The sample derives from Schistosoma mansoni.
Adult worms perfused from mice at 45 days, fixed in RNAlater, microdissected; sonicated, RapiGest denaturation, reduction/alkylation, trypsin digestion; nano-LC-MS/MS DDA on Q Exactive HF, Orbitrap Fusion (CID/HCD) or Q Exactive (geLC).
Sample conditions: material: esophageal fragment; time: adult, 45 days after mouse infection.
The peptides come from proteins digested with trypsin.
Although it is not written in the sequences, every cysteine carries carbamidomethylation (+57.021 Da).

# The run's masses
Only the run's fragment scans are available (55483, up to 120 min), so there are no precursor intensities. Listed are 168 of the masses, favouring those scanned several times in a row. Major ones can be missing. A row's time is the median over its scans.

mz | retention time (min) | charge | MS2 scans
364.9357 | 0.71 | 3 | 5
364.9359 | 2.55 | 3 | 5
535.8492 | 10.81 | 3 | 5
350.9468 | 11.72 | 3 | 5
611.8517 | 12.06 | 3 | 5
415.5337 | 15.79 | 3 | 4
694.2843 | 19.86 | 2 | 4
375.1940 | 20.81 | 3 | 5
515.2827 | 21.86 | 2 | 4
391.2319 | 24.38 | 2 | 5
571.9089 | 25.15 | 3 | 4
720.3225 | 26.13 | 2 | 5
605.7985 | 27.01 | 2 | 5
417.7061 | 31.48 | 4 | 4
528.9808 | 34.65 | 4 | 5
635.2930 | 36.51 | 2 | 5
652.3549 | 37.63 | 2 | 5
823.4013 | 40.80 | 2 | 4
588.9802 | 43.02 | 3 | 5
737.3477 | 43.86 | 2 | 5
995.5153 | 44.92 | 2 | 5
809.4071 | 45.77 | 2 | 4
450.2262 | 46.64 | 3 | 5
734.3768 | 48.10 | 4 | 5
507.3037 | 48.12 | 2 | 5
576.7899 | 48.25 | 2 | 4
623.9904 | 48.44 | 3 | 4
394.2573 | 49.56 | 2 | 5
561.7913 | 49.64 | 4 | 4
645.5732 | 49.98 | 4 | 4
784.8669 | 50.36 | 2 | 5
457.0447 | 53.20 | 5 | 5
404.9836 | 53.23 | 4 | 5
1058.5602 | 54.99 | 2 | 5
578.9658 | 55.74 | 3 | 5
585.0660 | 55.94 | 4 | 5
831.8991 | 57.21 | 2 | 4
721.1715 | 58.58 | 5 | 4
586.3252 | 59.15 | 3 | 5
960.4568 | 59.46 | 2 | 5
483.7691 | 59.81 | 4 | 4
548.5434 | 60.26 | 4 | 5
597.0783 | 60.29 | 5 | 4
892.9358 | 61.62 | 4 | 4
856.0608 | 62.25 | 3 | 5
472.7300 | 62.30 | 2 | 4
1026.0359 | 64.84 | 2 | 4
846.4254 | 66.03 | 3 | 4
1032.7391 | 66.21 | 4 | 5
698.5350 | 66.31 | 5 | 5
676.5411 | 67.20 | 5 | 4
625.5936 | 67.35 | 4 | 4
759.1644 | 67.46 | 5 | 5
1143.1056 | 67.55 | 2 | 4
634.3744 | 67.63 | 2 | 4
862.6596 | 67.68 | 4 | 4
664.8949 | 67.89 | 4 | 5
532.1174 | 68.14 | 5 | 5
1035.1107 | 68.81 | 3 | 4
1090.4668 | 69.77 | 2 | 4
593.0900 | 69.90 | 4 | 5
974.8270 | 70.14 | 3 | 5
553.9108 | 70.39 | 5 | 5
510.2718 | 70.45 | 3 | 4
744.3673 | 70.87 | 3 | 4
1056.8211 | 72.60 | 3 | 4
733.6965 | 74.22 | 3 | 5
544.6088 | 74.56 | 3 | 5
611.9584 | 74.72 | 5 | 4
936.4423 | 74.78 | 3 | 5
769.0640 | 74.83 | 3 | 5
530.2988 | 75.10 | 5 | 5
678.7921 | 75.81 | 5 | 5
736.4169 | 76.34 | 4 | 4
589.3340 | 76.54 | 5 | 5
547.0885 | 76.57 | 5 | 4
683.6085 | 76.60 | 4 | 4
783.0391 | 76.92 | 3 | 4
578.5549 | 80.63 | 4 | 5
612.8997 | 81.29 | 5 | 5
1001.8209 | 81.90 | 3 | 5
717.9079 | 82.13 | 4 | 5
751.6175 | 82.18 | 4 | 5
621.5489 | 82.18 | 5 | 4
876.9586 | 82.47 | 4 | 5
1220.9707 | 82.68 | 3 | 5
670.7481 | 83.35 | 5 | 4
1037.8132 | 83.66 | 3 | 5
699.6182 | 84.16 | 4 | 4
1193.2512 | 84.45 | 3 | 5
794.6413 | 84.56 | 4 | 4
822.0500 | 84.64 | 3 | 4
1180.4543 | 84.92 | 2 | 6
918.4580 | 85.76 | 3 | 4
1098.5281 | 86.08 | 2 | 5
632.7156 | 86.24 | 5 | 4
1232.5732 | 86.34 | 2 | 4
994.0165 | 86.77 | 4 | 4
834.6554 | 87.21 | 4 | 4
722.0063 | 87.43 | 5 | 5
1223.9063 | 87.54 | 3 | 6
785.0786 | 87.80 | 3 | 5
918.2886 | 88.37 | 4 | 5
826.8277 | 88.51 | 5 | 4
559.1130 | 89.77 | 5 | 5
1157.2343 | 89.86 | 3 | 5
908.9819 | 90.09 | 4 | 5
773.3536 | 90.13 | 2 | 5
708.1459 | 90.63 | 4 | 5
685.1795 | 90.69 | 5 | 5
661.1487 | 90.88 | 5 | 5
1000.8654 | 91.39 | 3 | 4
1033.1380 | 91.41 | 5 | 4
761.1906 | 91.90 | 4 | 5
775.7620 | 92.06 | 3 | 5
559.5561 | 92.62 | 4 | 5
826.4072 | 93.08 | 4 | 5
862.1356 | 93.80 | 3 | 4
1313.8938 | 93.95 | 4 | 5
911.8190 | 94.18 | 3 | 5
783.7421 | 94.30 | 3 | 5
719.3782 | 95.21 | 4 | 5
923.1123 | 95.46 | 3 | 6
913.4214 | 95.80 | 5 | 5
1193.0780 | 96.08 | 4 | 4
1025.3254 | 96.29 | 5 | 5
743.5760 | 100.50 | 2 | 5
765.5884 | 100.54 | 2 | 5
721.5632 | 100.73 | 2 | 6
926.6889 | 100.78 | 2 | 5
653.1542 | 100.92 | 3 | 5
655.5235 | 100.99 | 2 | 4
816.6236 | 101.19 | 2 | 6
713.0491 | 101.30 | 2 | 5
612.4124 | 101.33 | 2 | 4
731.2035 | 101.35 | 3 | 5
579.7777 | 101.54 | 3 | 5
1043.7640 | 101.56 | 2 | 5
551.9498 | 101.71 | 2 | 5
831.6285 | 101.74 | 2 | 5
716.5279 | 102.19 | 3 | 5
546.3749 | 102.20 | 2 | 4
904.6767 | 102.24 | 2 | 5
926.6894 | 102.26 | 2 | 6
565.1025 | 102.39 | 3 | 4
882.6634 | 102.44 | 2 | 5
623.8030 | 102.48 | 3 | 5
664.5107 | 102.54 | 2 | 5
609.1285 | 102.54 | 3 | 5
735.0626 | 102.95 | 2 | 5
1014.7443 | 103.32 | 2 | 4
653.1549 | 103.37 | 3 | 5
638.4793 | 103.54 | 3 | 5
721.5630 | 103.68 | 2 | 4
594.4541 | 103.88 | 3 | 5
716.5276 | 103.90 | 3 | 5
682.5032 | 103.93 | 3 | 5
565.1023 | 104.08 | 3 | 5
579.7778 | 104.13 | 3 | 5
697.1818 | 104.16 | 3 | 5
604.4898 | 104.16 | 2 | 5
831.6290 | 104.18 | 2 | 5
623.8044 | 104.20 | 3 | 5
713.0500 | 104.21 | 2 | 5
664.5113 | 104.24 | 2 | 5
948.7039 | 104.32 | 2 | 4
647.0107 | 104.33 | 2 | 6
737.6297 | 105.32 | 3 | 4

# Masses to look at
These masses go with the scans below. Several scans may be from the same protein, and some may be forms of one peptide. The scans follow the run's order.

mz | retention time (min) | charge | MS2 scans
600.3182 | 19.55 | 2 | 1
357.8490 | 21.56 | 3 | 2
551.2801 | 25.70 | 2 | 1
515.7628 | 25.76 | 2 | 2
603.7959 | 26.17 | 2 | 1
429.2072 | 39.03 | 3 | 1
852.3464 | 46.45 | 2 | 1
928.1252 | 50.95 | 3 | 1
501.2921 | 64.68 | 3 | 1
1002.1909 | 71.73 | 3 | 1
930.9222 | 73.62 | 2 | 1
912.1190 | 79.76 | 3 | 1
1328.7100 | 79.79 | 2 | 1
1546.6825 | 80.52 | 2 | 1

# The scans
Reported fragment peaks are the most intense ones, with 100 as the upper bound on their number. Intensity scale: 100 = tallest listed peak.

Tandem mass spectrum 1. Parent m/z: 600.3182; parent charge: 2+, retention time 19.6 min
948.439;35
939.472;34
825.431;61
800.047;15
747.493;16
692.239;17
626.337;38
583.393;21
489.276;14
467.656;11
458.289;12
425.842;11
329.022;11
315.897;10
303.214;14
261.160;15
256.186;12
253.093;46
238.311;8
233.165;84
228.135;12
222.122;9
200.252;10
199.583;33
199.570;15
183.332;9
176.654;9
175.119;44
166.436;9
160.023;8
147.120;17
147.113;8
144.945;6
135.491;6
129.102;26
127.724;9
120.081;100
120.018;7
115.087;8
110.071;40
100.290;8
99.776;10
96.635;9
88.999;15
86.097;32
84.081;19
Ranking:
* FLNAQHADRK	0.99
Protein: non-specific serine/threonine protein kinase (A0A5K4ELN3)
Fragment ions: 120.081 is imm F | 233.165 is a_2 | 825.431 is y_7 | 110.071 is imm H | 626.337 is y_5 | 939.472 is y_8 | 86.097 is imm L/I | 129.102 is y_1-H2O | 84.081 is imm K-NH3 | 261.160 is b_2 | 303.214 is y_2 | 489.276 is y_4 | 228.135 is int LN | 147.113 is y_1

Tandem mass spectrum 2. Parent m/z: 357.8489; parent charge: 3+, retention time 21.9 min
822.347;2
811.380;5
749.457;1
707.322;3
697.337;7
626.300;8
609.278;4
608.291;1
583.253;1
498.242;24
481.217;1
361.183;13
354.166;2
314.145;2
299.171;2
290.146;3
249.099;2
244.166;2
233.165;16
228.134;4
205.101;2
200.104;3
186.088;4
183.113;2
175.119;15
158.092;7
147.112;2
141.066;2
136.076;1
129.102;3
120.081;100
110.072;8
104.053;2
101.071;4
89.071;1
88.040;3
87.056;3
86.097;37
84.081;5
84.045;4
Against scan 1, this peptide measures about 128.10 Da lighter. Shifted by that mass: scan 1's y_2 to 175.119 (y_1 here), y_4 to 361.183 (y_3 here), y_5 to 498.242 (y_4 here), y_7 to 697.337 (y_6 here), y_8 to 811.380 (y_7 here).
Ranking:
* FLNAQHADR	0.99
Protein: non-specific serine/threonine protein kinase (A0A5K4ELN3)
Fragment ions: 120.081 is imm F | 86.097 is imm L/I | 498.242 is y_4 | 233.165 is a_2 | 175.119 is y_1 | 361.183 is y_3 | 626.300 is y_5 | 110.072 is imm H | 158.092 is y_1-NH3 | 697.337 is y_6 | 811.380 is y_7 | 101.071 is imm Q | 84.045 is imm Q-NH3 | 609.278 is y_5-NH3 | 228.134 is int LN | 186.088 is int NA | 87.056 is imm N | 290.146 is y_2 | 88.040 is imm D | 200.104 is int AQ | 299.171 is int LNA | 314.145 is int NAQ | 608.291 is y_5-H2O | 481.217 is y_4-NH3

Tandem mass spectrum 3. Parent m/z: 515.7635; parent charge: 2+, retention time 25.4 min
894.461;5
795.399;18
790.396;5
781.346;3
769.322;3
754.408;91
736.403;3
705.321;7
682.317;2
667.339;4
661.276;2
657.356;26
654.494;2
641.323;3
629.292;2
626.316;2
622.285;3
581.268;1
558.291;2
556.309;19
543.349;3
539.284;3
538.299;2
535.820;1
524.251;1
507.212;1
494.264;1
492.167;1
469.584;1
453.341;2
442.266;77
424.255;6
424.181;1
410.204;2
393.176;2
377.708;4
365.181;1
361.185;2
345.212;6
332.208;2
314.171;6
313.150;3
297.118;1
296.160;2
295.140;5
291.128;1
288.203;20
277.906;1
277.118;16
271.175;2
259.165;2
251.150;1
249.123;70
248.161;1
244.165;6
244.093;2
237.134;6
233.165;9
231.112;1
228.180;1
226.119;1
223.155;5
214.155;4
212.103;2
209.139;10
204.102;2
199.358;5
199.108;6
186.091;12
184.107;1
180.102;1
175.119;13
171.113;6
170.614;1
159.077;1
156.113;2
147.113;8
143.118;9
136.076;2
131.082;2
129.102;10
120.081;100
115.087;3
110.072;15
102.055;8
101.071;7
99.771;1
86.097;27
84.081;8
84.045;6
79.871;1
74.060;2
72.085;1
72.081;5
Ranking:
* FEPTNPPTK	0.99
Protein: non-specific serine/threonine protein kinase (A0A5K4ELN3)
Fragment ions: 120.081 is imm F | 754.408 is y_7 | 442.266 is y_4 | 249.123 is a_2 | 657.356 is y_6 | 556.309 is y_5 | 277.118 is b_2 | 129.102 is y_1-H2O | 84.081 is imm K-NH3 | 147.113 is y_1 | 102.055 is imm E | 171.113 is int PT-CO | 424.255 is y_4-H2O | 84.045 is imm E-H2O | 199.108 is int PT | 345.212 is y_3 | 295.140 is int PTN-H2O | 377.708 is y_7++ | 539.284 is y_5-NH3 | 313.150 is int PTN | 736.403 is y_7-H2O | 410.204 is int PTNP | 74.060 is imm T | 212.103 is int NP | 296.160 is int PPT | 538.299 is y_5-H2O | 184.107 is int NP-CO | 248.161 is y_2
Probable second peptide in the scan: HVLTGYGER (2+), giving 175.119 is y_1 | 237.134 is b_2 | 361.185 is y_3 | 581.268 is y_5 | 682.317 is y_6 | 795.399 is y_7 | 894.461 is y_8

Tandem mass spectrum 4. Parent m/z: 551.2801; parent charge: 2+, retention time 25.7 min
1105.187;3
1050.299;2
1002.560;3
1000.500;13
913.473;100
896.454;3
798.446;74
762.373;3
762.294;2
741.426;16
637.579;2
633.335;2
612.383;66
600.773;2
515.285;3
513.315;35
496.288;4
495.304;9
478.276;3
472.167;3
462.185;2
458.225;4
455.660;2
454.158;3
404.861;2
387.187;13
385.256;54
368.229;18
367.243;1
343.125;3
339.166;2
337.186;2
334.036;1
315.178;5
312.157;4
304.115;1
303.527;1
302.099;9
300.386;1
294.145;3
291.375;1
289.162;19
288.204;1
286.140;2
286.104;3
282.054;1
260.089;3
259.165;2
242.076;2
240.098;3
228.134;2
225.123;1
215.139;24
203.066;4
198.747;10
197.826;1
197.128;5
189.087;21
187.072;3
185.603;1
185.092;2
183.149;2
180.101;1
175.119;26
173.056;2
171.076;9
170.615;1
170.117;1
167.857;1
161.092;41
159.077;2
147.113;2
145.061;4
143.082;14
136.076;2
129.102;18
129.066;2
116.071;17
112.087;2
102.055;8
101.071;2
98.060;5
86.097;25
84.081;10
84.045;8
Ranking:
* TSN(deam)GEVQPIR	0.99
Protein: non-specific serine/threonine protein kinase (A0A5K4ELN3)
Fragment ions: 913.473 is y_8 | 798.446 is y_7 | 612.383 is y_5 | 385.256 is y_3 | 161.092 is a_2 | 513.315 is y_4 | 175.119 is y_1 | 86.097 is imm L/I | 189.087 is b_2 | 368.229 is y_3-NH3 | 741.426 is y_6 | 1000.500 is y_9 | 495.304 is y_4-H2O | 171.076 is b_2-H2O | 302.099 is int N(deam)GE | 84.045 is imm E-H2O | 102.055 is imm E | 203.066 is int SN(deam) | 496.288 is y_4-NH3 | 145.061 is int N(deam)G-CO | 286.104 is b_3-H2O | 472.167 is b_5-H2O | 187.072 is int GE | 896.454 is y_8-NH3 | 260.089 is int SN(deam)G | 343.125 is b_4-H2O | 112.087 is imm R-NH3 | 101.071 is imm Q | 173.056 is int N(deam)G | 159.077 is int GE-CO | 286.140 is int GEV | 242.076 is int SN(deam)G-H2O | 228.134 is int VQ | 367.243 is y_3-H2O | 304.115 is b_3 | 288.204 is y_2

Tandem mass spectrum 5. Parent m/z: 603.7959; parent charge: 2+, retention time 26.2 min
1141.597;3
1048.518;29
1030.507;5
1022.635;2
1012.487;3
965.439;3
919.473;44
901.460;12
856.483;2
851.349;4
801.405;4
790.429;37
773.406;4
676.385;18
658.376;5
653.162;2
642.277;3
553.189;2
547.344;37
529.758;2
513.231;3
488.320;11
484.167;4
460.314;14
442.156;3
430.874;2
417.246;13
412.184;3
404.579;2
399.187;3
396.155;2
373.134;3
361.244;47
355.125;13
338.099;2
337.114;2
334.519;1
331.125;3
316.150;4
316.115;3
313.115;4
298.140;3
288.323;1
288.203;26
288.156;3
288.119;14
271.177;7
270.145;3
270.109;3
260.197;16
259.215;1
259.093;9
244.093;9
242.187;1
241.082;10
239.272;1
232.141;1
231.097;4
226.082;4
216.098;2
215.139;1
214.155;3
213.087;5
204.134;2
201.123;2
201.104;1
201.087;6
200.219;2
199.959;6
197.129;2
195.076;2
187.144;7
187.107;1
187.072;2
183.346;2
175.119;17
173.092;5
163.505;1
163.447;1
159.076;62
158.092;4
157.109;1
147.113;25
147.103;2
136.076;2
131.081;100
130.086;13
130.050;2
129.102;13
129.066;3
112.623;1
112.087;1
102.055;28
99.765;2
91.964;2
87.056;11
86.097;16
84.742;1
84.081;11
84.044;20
Ranking:
* SAEENESVTLK	0.99
Protein: non-specific serine/threonine protein kinase (A0A5K4ELN3)
Fragment ions: 131.081 is a_2 | 159.076 is b_2 | 361.244 is y_3 | 919.473 is y_8 | 547.344 is y_5 | 790.429 is y_7 | 1048.518 is y_9 | 102.055 is imm E | 147.113 is y_1 | 84.044 is imm E-H2O | 676.385 is y_6 | 260.197 is y_2 | 86.097 is imm L/I | 288.119 is b_3 | 460.314 is y_4 | 355.125 is int EEN-H2O | 129.102 is y_1-H2O | 130.086 is y_1-NH3 | 901.460 is y_8-H2O | 84.081 is imm K-NH3 | 87.056 is imm N | 241.082 is int EE-H2O | 259.093 is int EE | 244.093 is int EN | 187.144 is int TL-CO | 201.087 is int AE | 658.376 is y_6-H2O | 1030.507 is y_9-H2O | 173.092 is int AE-CO | 773.406 is y_7-NH3 | 226.082 is int EN-H2O | 313.115 is int NES-H2O | 231.097 is int EE-CO | 316.150 is int ESV | 298.140 is int ESV-H2O | 270.145 is int SVT-H2O | 373.134 is int EEN | 331.125 is int NES | 288.156 is int SVT | 270.109 is b_3-H2O | 197.129 is int TL-H2O | 201.123 is int VT | 216.098 is int EN-CO | 215.139 is int TL | 187.107 is int SV | 242.187 is y_2-H2O

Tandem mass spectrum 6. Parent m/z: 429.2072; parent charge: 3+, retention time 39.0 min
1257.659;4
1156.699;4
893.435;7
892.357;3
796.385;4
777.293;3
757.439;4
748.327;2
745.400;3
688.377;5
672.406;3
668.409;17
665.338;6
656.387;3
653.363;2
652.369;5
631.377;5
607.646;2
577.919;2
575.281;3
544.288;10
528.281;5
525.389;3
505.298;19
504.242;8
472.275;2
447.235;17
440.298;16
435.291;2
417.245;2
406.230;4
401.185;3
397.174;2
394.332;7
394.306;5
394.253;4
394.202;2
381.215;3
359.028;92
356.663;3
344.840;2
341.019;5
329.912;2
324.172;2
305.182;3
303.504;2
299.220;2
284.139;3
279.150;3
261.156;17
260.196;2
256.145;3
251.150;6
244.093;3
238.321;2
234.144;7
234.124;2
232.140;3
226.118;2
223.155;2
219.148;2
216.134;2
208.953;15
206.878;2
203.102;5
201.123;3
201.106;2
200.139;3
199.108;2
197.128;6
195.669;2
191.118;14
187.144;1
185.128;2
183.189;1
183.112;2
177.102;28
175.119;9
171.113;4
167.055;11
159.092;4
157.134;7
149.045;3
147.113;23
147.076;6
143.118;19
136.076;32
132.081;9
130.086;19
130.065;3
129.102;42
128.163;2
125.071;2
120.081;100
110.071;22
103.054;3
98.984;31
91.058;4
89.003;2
Ranking:
* FASSPMHFYAK	0.99
Protein: cysteine--tRNA ligase (A0A3Q0KSS9)
Fragment ions: 120.081 is imm F | 129.102 is y_1-H2O | 136.076 is imm Y | 147.113 is y_1 | 110.071 is imm H | 130.086 is y_1-NH3 | 191.118 is a_2 | 893.435 is y_7 | 665.338 is y_5 | 528.281 is y_4 | 796.385 is y_6 | 200.139 is y_2-H2O | 201.123 is y_2-NH3 | 381.215 is y_3 | 201.106 is b_2-H2O

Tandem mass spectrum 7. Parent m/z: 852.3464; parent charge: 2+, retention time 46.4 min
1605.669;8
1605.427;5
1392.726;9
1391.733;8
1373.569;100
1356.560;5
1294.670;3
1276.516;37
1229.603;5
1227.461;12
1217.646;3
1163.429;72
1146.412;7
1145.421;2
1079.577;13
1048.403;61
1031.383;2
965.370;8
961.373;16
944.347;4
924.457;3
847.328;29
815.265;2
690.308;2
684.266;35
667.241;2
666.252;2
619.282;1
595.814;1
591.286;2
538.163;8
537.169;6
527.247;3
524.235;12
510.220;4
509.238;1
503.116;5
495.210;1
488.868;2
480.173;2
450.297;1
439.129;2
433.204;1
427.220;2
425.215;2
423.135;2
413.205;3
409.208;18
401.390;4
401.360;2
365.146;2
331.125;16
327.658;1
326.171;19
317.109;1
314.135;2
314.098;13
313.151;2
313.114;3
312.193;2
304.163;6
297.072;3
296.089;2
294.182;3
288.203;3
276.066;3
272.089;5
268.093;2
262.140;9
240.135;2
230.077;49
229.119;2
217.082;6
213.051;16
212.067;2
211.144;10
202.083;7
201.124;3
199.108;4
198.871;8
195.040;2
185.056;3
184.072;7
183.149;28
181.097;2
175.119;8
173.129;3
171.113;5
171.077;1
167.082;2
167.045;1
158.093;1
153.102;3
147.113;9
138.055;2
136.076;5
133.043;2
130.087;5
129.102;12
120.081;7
Ranking:
* NDTPLDSNYCDFDK	0.99
Protein: non-specific serine/threonine protein kinase (A0A5K4ELN3)
Fragment ions: 1373.569 is y_11 | 1163.429 is y_9 | 1048.403 is y_8 | 230.077 is b_2 | 1276.516 is y_10 | 684.266 is y_5 | 847.328 is y_6 | 183.149 is int PL-CO | 326.171 is int PLD | 409.208 is y_3 | 331.125 is b_3 | 213.051 is b_2-NH3 | 961.373 is y_7 | 314.098 is b_3-NH3 | 129.102 is y_1-H2O | 524.235 is y_4 | 211.144 is int PL | 262.140 is y_2 | 147.113 is y_1 | 538.163 is int CDFD | 1146.412 is y_9-NH3 | 120.081 is imm F | 202.083 is a_2 | 217.082 is int DT | 130.087 is y_1-NH3 | 136.076 is imm Y | 171.113 is int TP-CO | 199.108 is int TP | 944.347 is y_7-NH3 | 294.182 is int TPL-H2O | 201.124 is int LD-CO | 276.066 is int CD | 527.247 is int PLDSN | 413.205 is int PLDS | 313.114 is b_3-H2O | 427.220 is int DTPL | 212.067 is b_2-H2O | 423.135 is int CDF | 229.119 is int LD | 312.193 is int TPL | 314.135 is int DTP | 480.173 is int DSNY | 1145.421 is y_9-H2O | 666.252 is y_5-H2O | 1031.383 is y_8-NH3 | 439.129 is int YCD | 667.241 is y_5-NH3 | 690.308 is int PLDSNY | 181.097 is int TP-H2O | 365.146 is int SNY | 133.043 is imm C(cam) | 317.109 is int DSN

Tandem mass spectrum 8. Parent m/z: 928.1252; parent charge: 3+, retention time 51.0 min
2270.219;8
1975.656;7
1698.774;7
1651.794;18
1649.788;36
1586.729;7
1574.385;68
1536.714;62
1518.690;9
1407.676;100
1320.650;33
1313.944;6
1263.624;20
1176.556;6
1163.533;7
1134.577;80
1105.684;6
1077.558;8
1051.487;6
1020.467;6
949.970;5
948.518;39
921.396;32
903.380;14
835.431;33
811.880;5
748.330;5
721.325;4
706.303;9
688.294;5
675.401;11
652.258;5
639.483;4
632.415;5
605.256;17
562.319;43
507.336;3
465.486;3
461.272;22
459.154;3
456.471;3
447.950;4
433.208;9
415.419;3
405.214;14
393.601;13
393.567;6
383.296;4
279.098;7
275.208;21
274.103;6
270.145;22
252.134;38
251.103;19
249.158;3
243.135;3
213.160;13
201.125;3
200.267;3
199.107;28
Ranking:
* LVPTAYGDTSQLESGEGELCITGEKK	0.90
Protein: cysteine--tRNA ligase (A0A3Q0KSS9)
Fragment ions: 1407.676 is y_13 | 1134.577 is y_10 | 1536.714 is y_14 | 562.319 is y_5 | 948.518 is y_8 | 252.134 is int PTA-H2O | 1649.788 is y_15 | 1320.650 is y_12 | 835.431 is y_7 | 199.107 is int PT | 270.145 is int PTA | 461.272 is y_4 | 275.208 is y_2 | 1263.624 is y_11 | 605.256 is int PTAYGD | 213.160 is b_2 | 675.401 is y_6 | 433.208 is int PTAY | 1077.558 is y_9 | 274.103 is int GDT | 243.135 is int LE

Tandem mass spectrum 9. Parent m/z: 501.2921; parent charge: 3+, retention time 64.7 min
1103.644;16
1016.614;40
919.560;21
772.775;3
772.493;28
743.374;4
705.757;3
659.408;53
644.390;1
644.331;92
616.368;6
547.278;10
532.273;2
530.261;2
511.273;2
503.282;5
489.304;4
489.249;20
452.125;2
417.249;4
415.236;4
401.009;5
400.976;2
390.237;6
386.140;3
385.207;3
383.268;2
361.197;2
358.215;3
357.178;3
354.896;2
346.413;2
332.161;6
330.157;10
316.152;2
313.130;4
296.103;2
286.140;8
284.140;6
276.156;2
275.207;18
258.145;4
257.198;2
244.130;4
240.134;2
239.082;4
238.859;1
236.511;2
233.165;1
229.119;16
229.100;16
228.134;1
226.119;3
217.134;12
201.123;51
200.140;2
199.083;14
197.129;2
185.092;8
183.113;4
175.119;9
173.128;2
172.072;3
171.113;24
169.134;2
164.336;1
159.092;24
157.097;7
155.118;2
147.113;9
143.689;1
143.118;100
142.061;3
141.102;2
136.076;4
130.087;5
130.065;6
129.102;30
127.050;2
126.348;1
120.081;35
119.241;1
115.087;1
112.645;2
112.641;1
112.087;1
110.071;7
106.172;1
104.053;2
Ranking:
* GLDISPFIGLVDKK	0.99
Protein: cysteine--tRNA ligase (A0A3Q0KSS9)
Fragment ions: 143.118 is a_2 | 659.408 is y_6 | 201.123 is int IS | 1016.614 is y_9 | 120.081 is imm F | 129.102 is y_1-H2O | 772.493 is y_7 | 171.113 is b_2 | 919.560 is y_8 | 275.207 is y_2 | 229.119 is int LD | 1103.644 is y_10 | 147.113 is y_1 | 286.140 is b_3 | 185.092 is int SP | 157.097 is int SP-CO | 390.237 is y_3 | 332.161 is int SPF | 130.087 is y_1-NH3 | 489.304 is y_4 | 244.130 is int DK | 183.113 is int IS-H2O | 258.145 is a_3 | 415.236 is int PFIG | 358.215 is int PFI | 385.207 is int GLVD | 316.152 is int DIS | 257.198 is y_2-H2O | 383.268 is int IGLV | 173.128 is int IS-CO

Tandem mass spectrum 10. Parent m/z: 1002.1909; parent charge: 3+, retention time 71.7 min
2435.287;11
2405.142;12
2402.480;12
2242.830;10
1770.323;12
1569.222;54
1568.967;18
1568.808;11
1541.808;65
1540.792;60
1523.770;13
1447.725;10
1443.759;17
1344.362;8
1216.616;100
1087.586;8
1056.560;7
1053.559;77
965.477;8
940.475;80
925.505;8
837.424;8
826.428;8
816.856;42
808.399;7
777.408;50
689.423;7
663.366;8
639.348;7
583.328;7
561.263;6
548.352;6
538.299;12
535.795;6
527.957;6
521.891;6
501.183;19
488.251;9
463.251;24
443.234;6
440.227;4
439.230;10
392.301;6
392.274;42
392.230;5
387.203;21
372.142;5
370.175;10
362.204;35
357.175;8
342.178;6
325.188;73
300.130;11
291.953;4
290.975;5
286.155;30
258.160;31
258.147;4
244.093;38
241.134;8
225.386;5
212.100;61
Ranking:
* WVTPVQNVQNGQLPNLYLYNSLTSQK	0.90
Protein: cysteine--tRNA ligase (A0A3Q0KSS9)
Fragment ions: 1216.616 is y_10 | 940.475 is y_8 | 1053.559 is y_9 | 325.188 is int PVQ | 1541.808 is y_13 M+1 | 1540.792 is y_13 | 777.408 is y_7 | 362.204 is y_3 | 258.160 is a_2 | 286.155 is b_2 | 463.251 is y_4 | 387.203 is b_3 | 1443.759 is y_12 | 1523.770 is y_13-NH3 | 538.299 is int PVQNV | 300.130 is int QNG | 1447.725 is b_13-NH3 | 439.230 is int PVQN | 488.251 is int PNLY | 663.366 is y_6 | 808.399 is b_7-NH3 | 583.328 is b_5 | 342.178 is int VQN | 258.147 is y_2-NH3

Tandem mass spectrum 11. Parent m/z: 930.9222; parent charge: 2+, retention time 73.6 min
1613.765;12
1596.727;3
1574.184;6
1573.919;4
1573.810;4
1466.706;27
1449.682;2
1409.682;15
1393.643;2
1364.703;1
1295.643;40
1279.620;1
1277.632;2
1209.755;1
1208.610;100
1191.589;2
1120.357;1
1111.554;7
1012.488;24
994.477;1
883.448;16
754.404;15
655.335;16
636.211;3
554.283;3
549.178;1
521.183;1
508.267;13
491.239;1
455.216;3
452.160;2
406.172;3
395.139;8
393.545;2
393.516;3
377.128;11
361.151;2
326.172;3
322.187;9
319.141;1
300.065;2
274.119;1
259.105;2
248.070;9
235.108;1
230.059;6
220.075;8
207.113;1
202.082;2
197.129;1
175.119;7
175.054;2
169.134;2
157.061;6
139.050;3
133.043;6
Ranking:
* CSFGNSPVEEVFWFR	0.99
Protein: non-specific serine/threonine protein kinase (A0A5K4ELN3)
Fragment ions: 1208.610 is y_9 | 1295.643 is y_10 | 1466.706 is y_12 | 1012.488 is y_7 | 655.335 is y_4 | 883.448 is y_6 | 754.404 is y_5 | 1409.682 is y_11 | 508.267 is y_3 | 1613.765 is y_13 | 377.128 is b_3-H2O | 248.070 is b_2 | 322.187 is y_2 | 220.075 is a_2 | 395.139 is b_3 | 1111.554 is y_8 | 175.119 is y_1 | 230.059 is b_2-H2O | 133.043 is a_1 | 636.211 is b_6-NH3 | 406.172 is int SFGN | 455.216 is int PVEE | 326.172 is int PVE | 554.283 is int PVEEV | 169.134 is int PV-CO | 1277.632 is y_10-H2O | 1449.682 is y_12-NH3 | 259.105 is int GNS | 1191.589 is y_9-NH3 | 202.082 is int NS | 452.160 is b_4 | 197.129 is int PV | 207.113 is int SF-CO | 549.178 is b_5-NH3 | 319.141 is int FGN | 994.477 is y_7-H2O | 491.239 is y_3-NH3 | 235.108 is int SF

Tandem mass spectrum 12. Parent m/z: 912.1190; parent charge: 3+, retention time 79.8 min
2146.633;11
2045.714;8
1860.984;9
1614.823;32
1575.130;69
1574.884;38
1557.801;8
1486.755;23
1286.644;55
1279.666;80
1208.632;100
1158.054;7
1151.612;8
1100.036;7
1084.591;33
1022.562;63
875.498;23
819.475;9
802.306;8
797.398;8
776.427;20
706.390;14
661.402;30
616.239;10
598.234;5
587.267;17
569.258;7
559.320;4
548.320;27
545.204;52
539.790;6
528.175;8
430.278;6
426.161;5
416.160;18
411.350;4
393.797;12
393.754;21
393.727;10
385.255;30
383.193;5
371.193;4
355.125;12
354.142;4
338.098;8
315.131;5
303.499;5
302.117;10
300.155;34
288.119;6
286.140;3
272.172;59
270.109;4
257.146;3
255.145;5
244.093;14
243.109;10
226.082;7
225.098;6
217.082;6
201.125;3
Ranking:
* DAIADTLDAAYGASISDHQIFEALAR	0.90
Protein: cysteine--tRNA ligase (A0A3Q0KSS9)
Fragment ions: 1286.644 is y_11 | 300.155 is b_3 | 1084.591 is y_9 | 1614.823 is y_15 | 1486.755 is y_13 | 587.267 is b_6 | 706.390 is y_6 | 819.475 is y_7 | 1557.801 is y_14 | 569.258 is b_6-H2O | 430.278 is y_4 | 288.119 is int ADT | 559.320 is y_5 | 270.109 is int ADT-H2O | 371.193 is b_4

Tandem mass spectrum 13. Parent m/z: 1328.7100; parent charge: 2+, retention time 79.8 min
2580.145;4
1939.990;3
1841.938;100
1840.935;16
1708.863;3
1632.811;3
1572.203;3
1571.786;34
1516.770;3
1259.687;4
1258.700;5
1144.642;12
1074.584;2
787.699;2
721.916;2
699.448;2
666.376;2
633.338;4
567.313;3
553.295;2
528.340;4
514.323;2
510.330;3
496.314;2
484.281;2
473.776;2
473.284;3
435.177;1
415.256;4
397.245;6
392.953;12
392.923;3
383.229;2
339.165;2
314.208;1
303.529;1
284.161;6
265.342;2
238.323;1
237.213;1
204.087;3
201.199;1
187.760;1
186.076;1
Ranking:
* LTSLLSTVPLDEENPANYLILNAR	0.90
Protein: cysteine--tRNA ligase (A0A3Q0KSS9)
Fragment ions: 1841.938 is y_16 | 1144.642 is y_10 | 284.161 is b_3-H2O | 397.245 is b_4-H2O | 1258.700 is y_11 | 528.340 is b_5 | 415.256 is b_4 | 1939.990 is b_18-H2O | 473.284 is y_4 | 1516.770 is y_13 | 510.330 is b_5-H2O | 699.448 is y_6 | 314.208 is int SLL

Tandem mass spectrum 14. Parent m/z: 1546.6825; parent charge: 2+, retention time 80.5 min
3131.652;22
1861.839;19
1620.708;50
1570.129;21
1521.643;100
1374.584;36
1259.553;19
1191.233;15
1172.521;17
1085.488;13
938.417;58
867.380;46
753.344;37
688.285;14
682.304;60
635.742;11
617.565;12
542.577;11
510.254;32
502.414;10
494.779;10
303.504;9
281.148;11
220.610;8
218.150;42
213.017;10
Ranking:
* ITTSEDGEFSYLEVFDSSFANAGDYEAK	0.90
Protein: non-specific serine/threonine protein kinase (A0A5K4ELN3)
Fragment ions: 1521.643 is y_14 | 682.304 is y_6 | 938.417 is y_9 | 1620.708 is y_15 | 867.380 is y_8 | 218.150 is y_2 | 753.344 is y_7 | 1374.584 is y_13 | 510.254 is y_4 | 1259.553 is y_12 | 1172.521 is y_11 | 1085.488 is y_10

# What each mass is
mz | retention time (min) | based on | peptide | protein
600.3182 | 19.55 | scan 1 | FLNAQHADRK | non-specific serine/threonine protein kinase (A0A5K4ELN3)
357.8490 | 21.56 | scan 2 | FLNAQHADR | non-specific serine/threonine protein kinase (A0A5K4ELN3)
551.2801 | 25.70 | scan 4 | TSN(deam)GEVQPIR | non-specific serine/threonine protein kinase (A0A5K4ELN3)
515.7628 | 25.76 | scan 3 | FEPTNPPTK | non-specific serine/threonine protein kinase (A0A5K4ELN3)
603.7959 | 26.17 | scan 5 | SAEENESVTLK | non-specific serine/threonine protein kinase (A0A5K4ELN3)
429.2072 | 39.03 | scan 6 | FASSPMHFYAK | cysteine--tRNA ligase (A0A3Q0KSS9)
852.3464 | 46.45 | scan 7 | NDTPLDSNYCDFDK | non-specific serine/threonine protein kinase (A0A5K4ELN3)
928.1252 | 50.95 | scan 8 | LVPTAYGDTSQLESGEGELCITGEKK | cysteine--tRNA ligase (A0A3Q0KSS9)
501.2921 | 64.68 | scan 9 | GLDISPFIGLVDKK | cysteine--tRNA ligase (A0A3Q0KSS9)
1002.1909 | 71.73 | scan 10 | WVTPVQNVQNGQLPNLYLYNSLTSQK | cysteine--tRNA ligase (A0A3Q0KSS9)
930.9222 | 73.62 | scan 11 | CSFGNSPVEEVFWFR | non-specific serine/threonine protein kinase (A0A5K4ELN3)
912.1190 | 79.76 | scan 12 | DAIADTLDAAYGASISDHQIFEALAR | cysteine--tRNA ligase (A0A3Q0KSS9)
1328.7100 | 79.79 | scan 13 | LTSLLSTVPLDEENPANYLILNAR | cysteine--tRNA ligase (A0A3Q0KSS9)
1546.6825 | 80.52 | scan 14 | ITTSEDGEFSYLEVFDSSFANAGDYEAK | non-specific serine/threonine protein kinase (A0A5K4ELN3)

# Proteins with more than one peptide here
- Scans 1, 2, 3, 4, 5, 7, 11 and 14: 8 peptides of non-specific serine/threonine protein kinase (A0A5K4ELN3). These scans cover residues 5969-5978, 6042-6051, 6079-6087, 6105-6132 and 6298-6337 of its 6393 residues.
- Scans 6, 8, 9, 10, 12 and 13: 6 peptides of cysteine--tRNA ligase (A0A3Q0KSS9). These scans cover residues 38-63, 183-232, 291-327 and 779-792 of its 880 residues.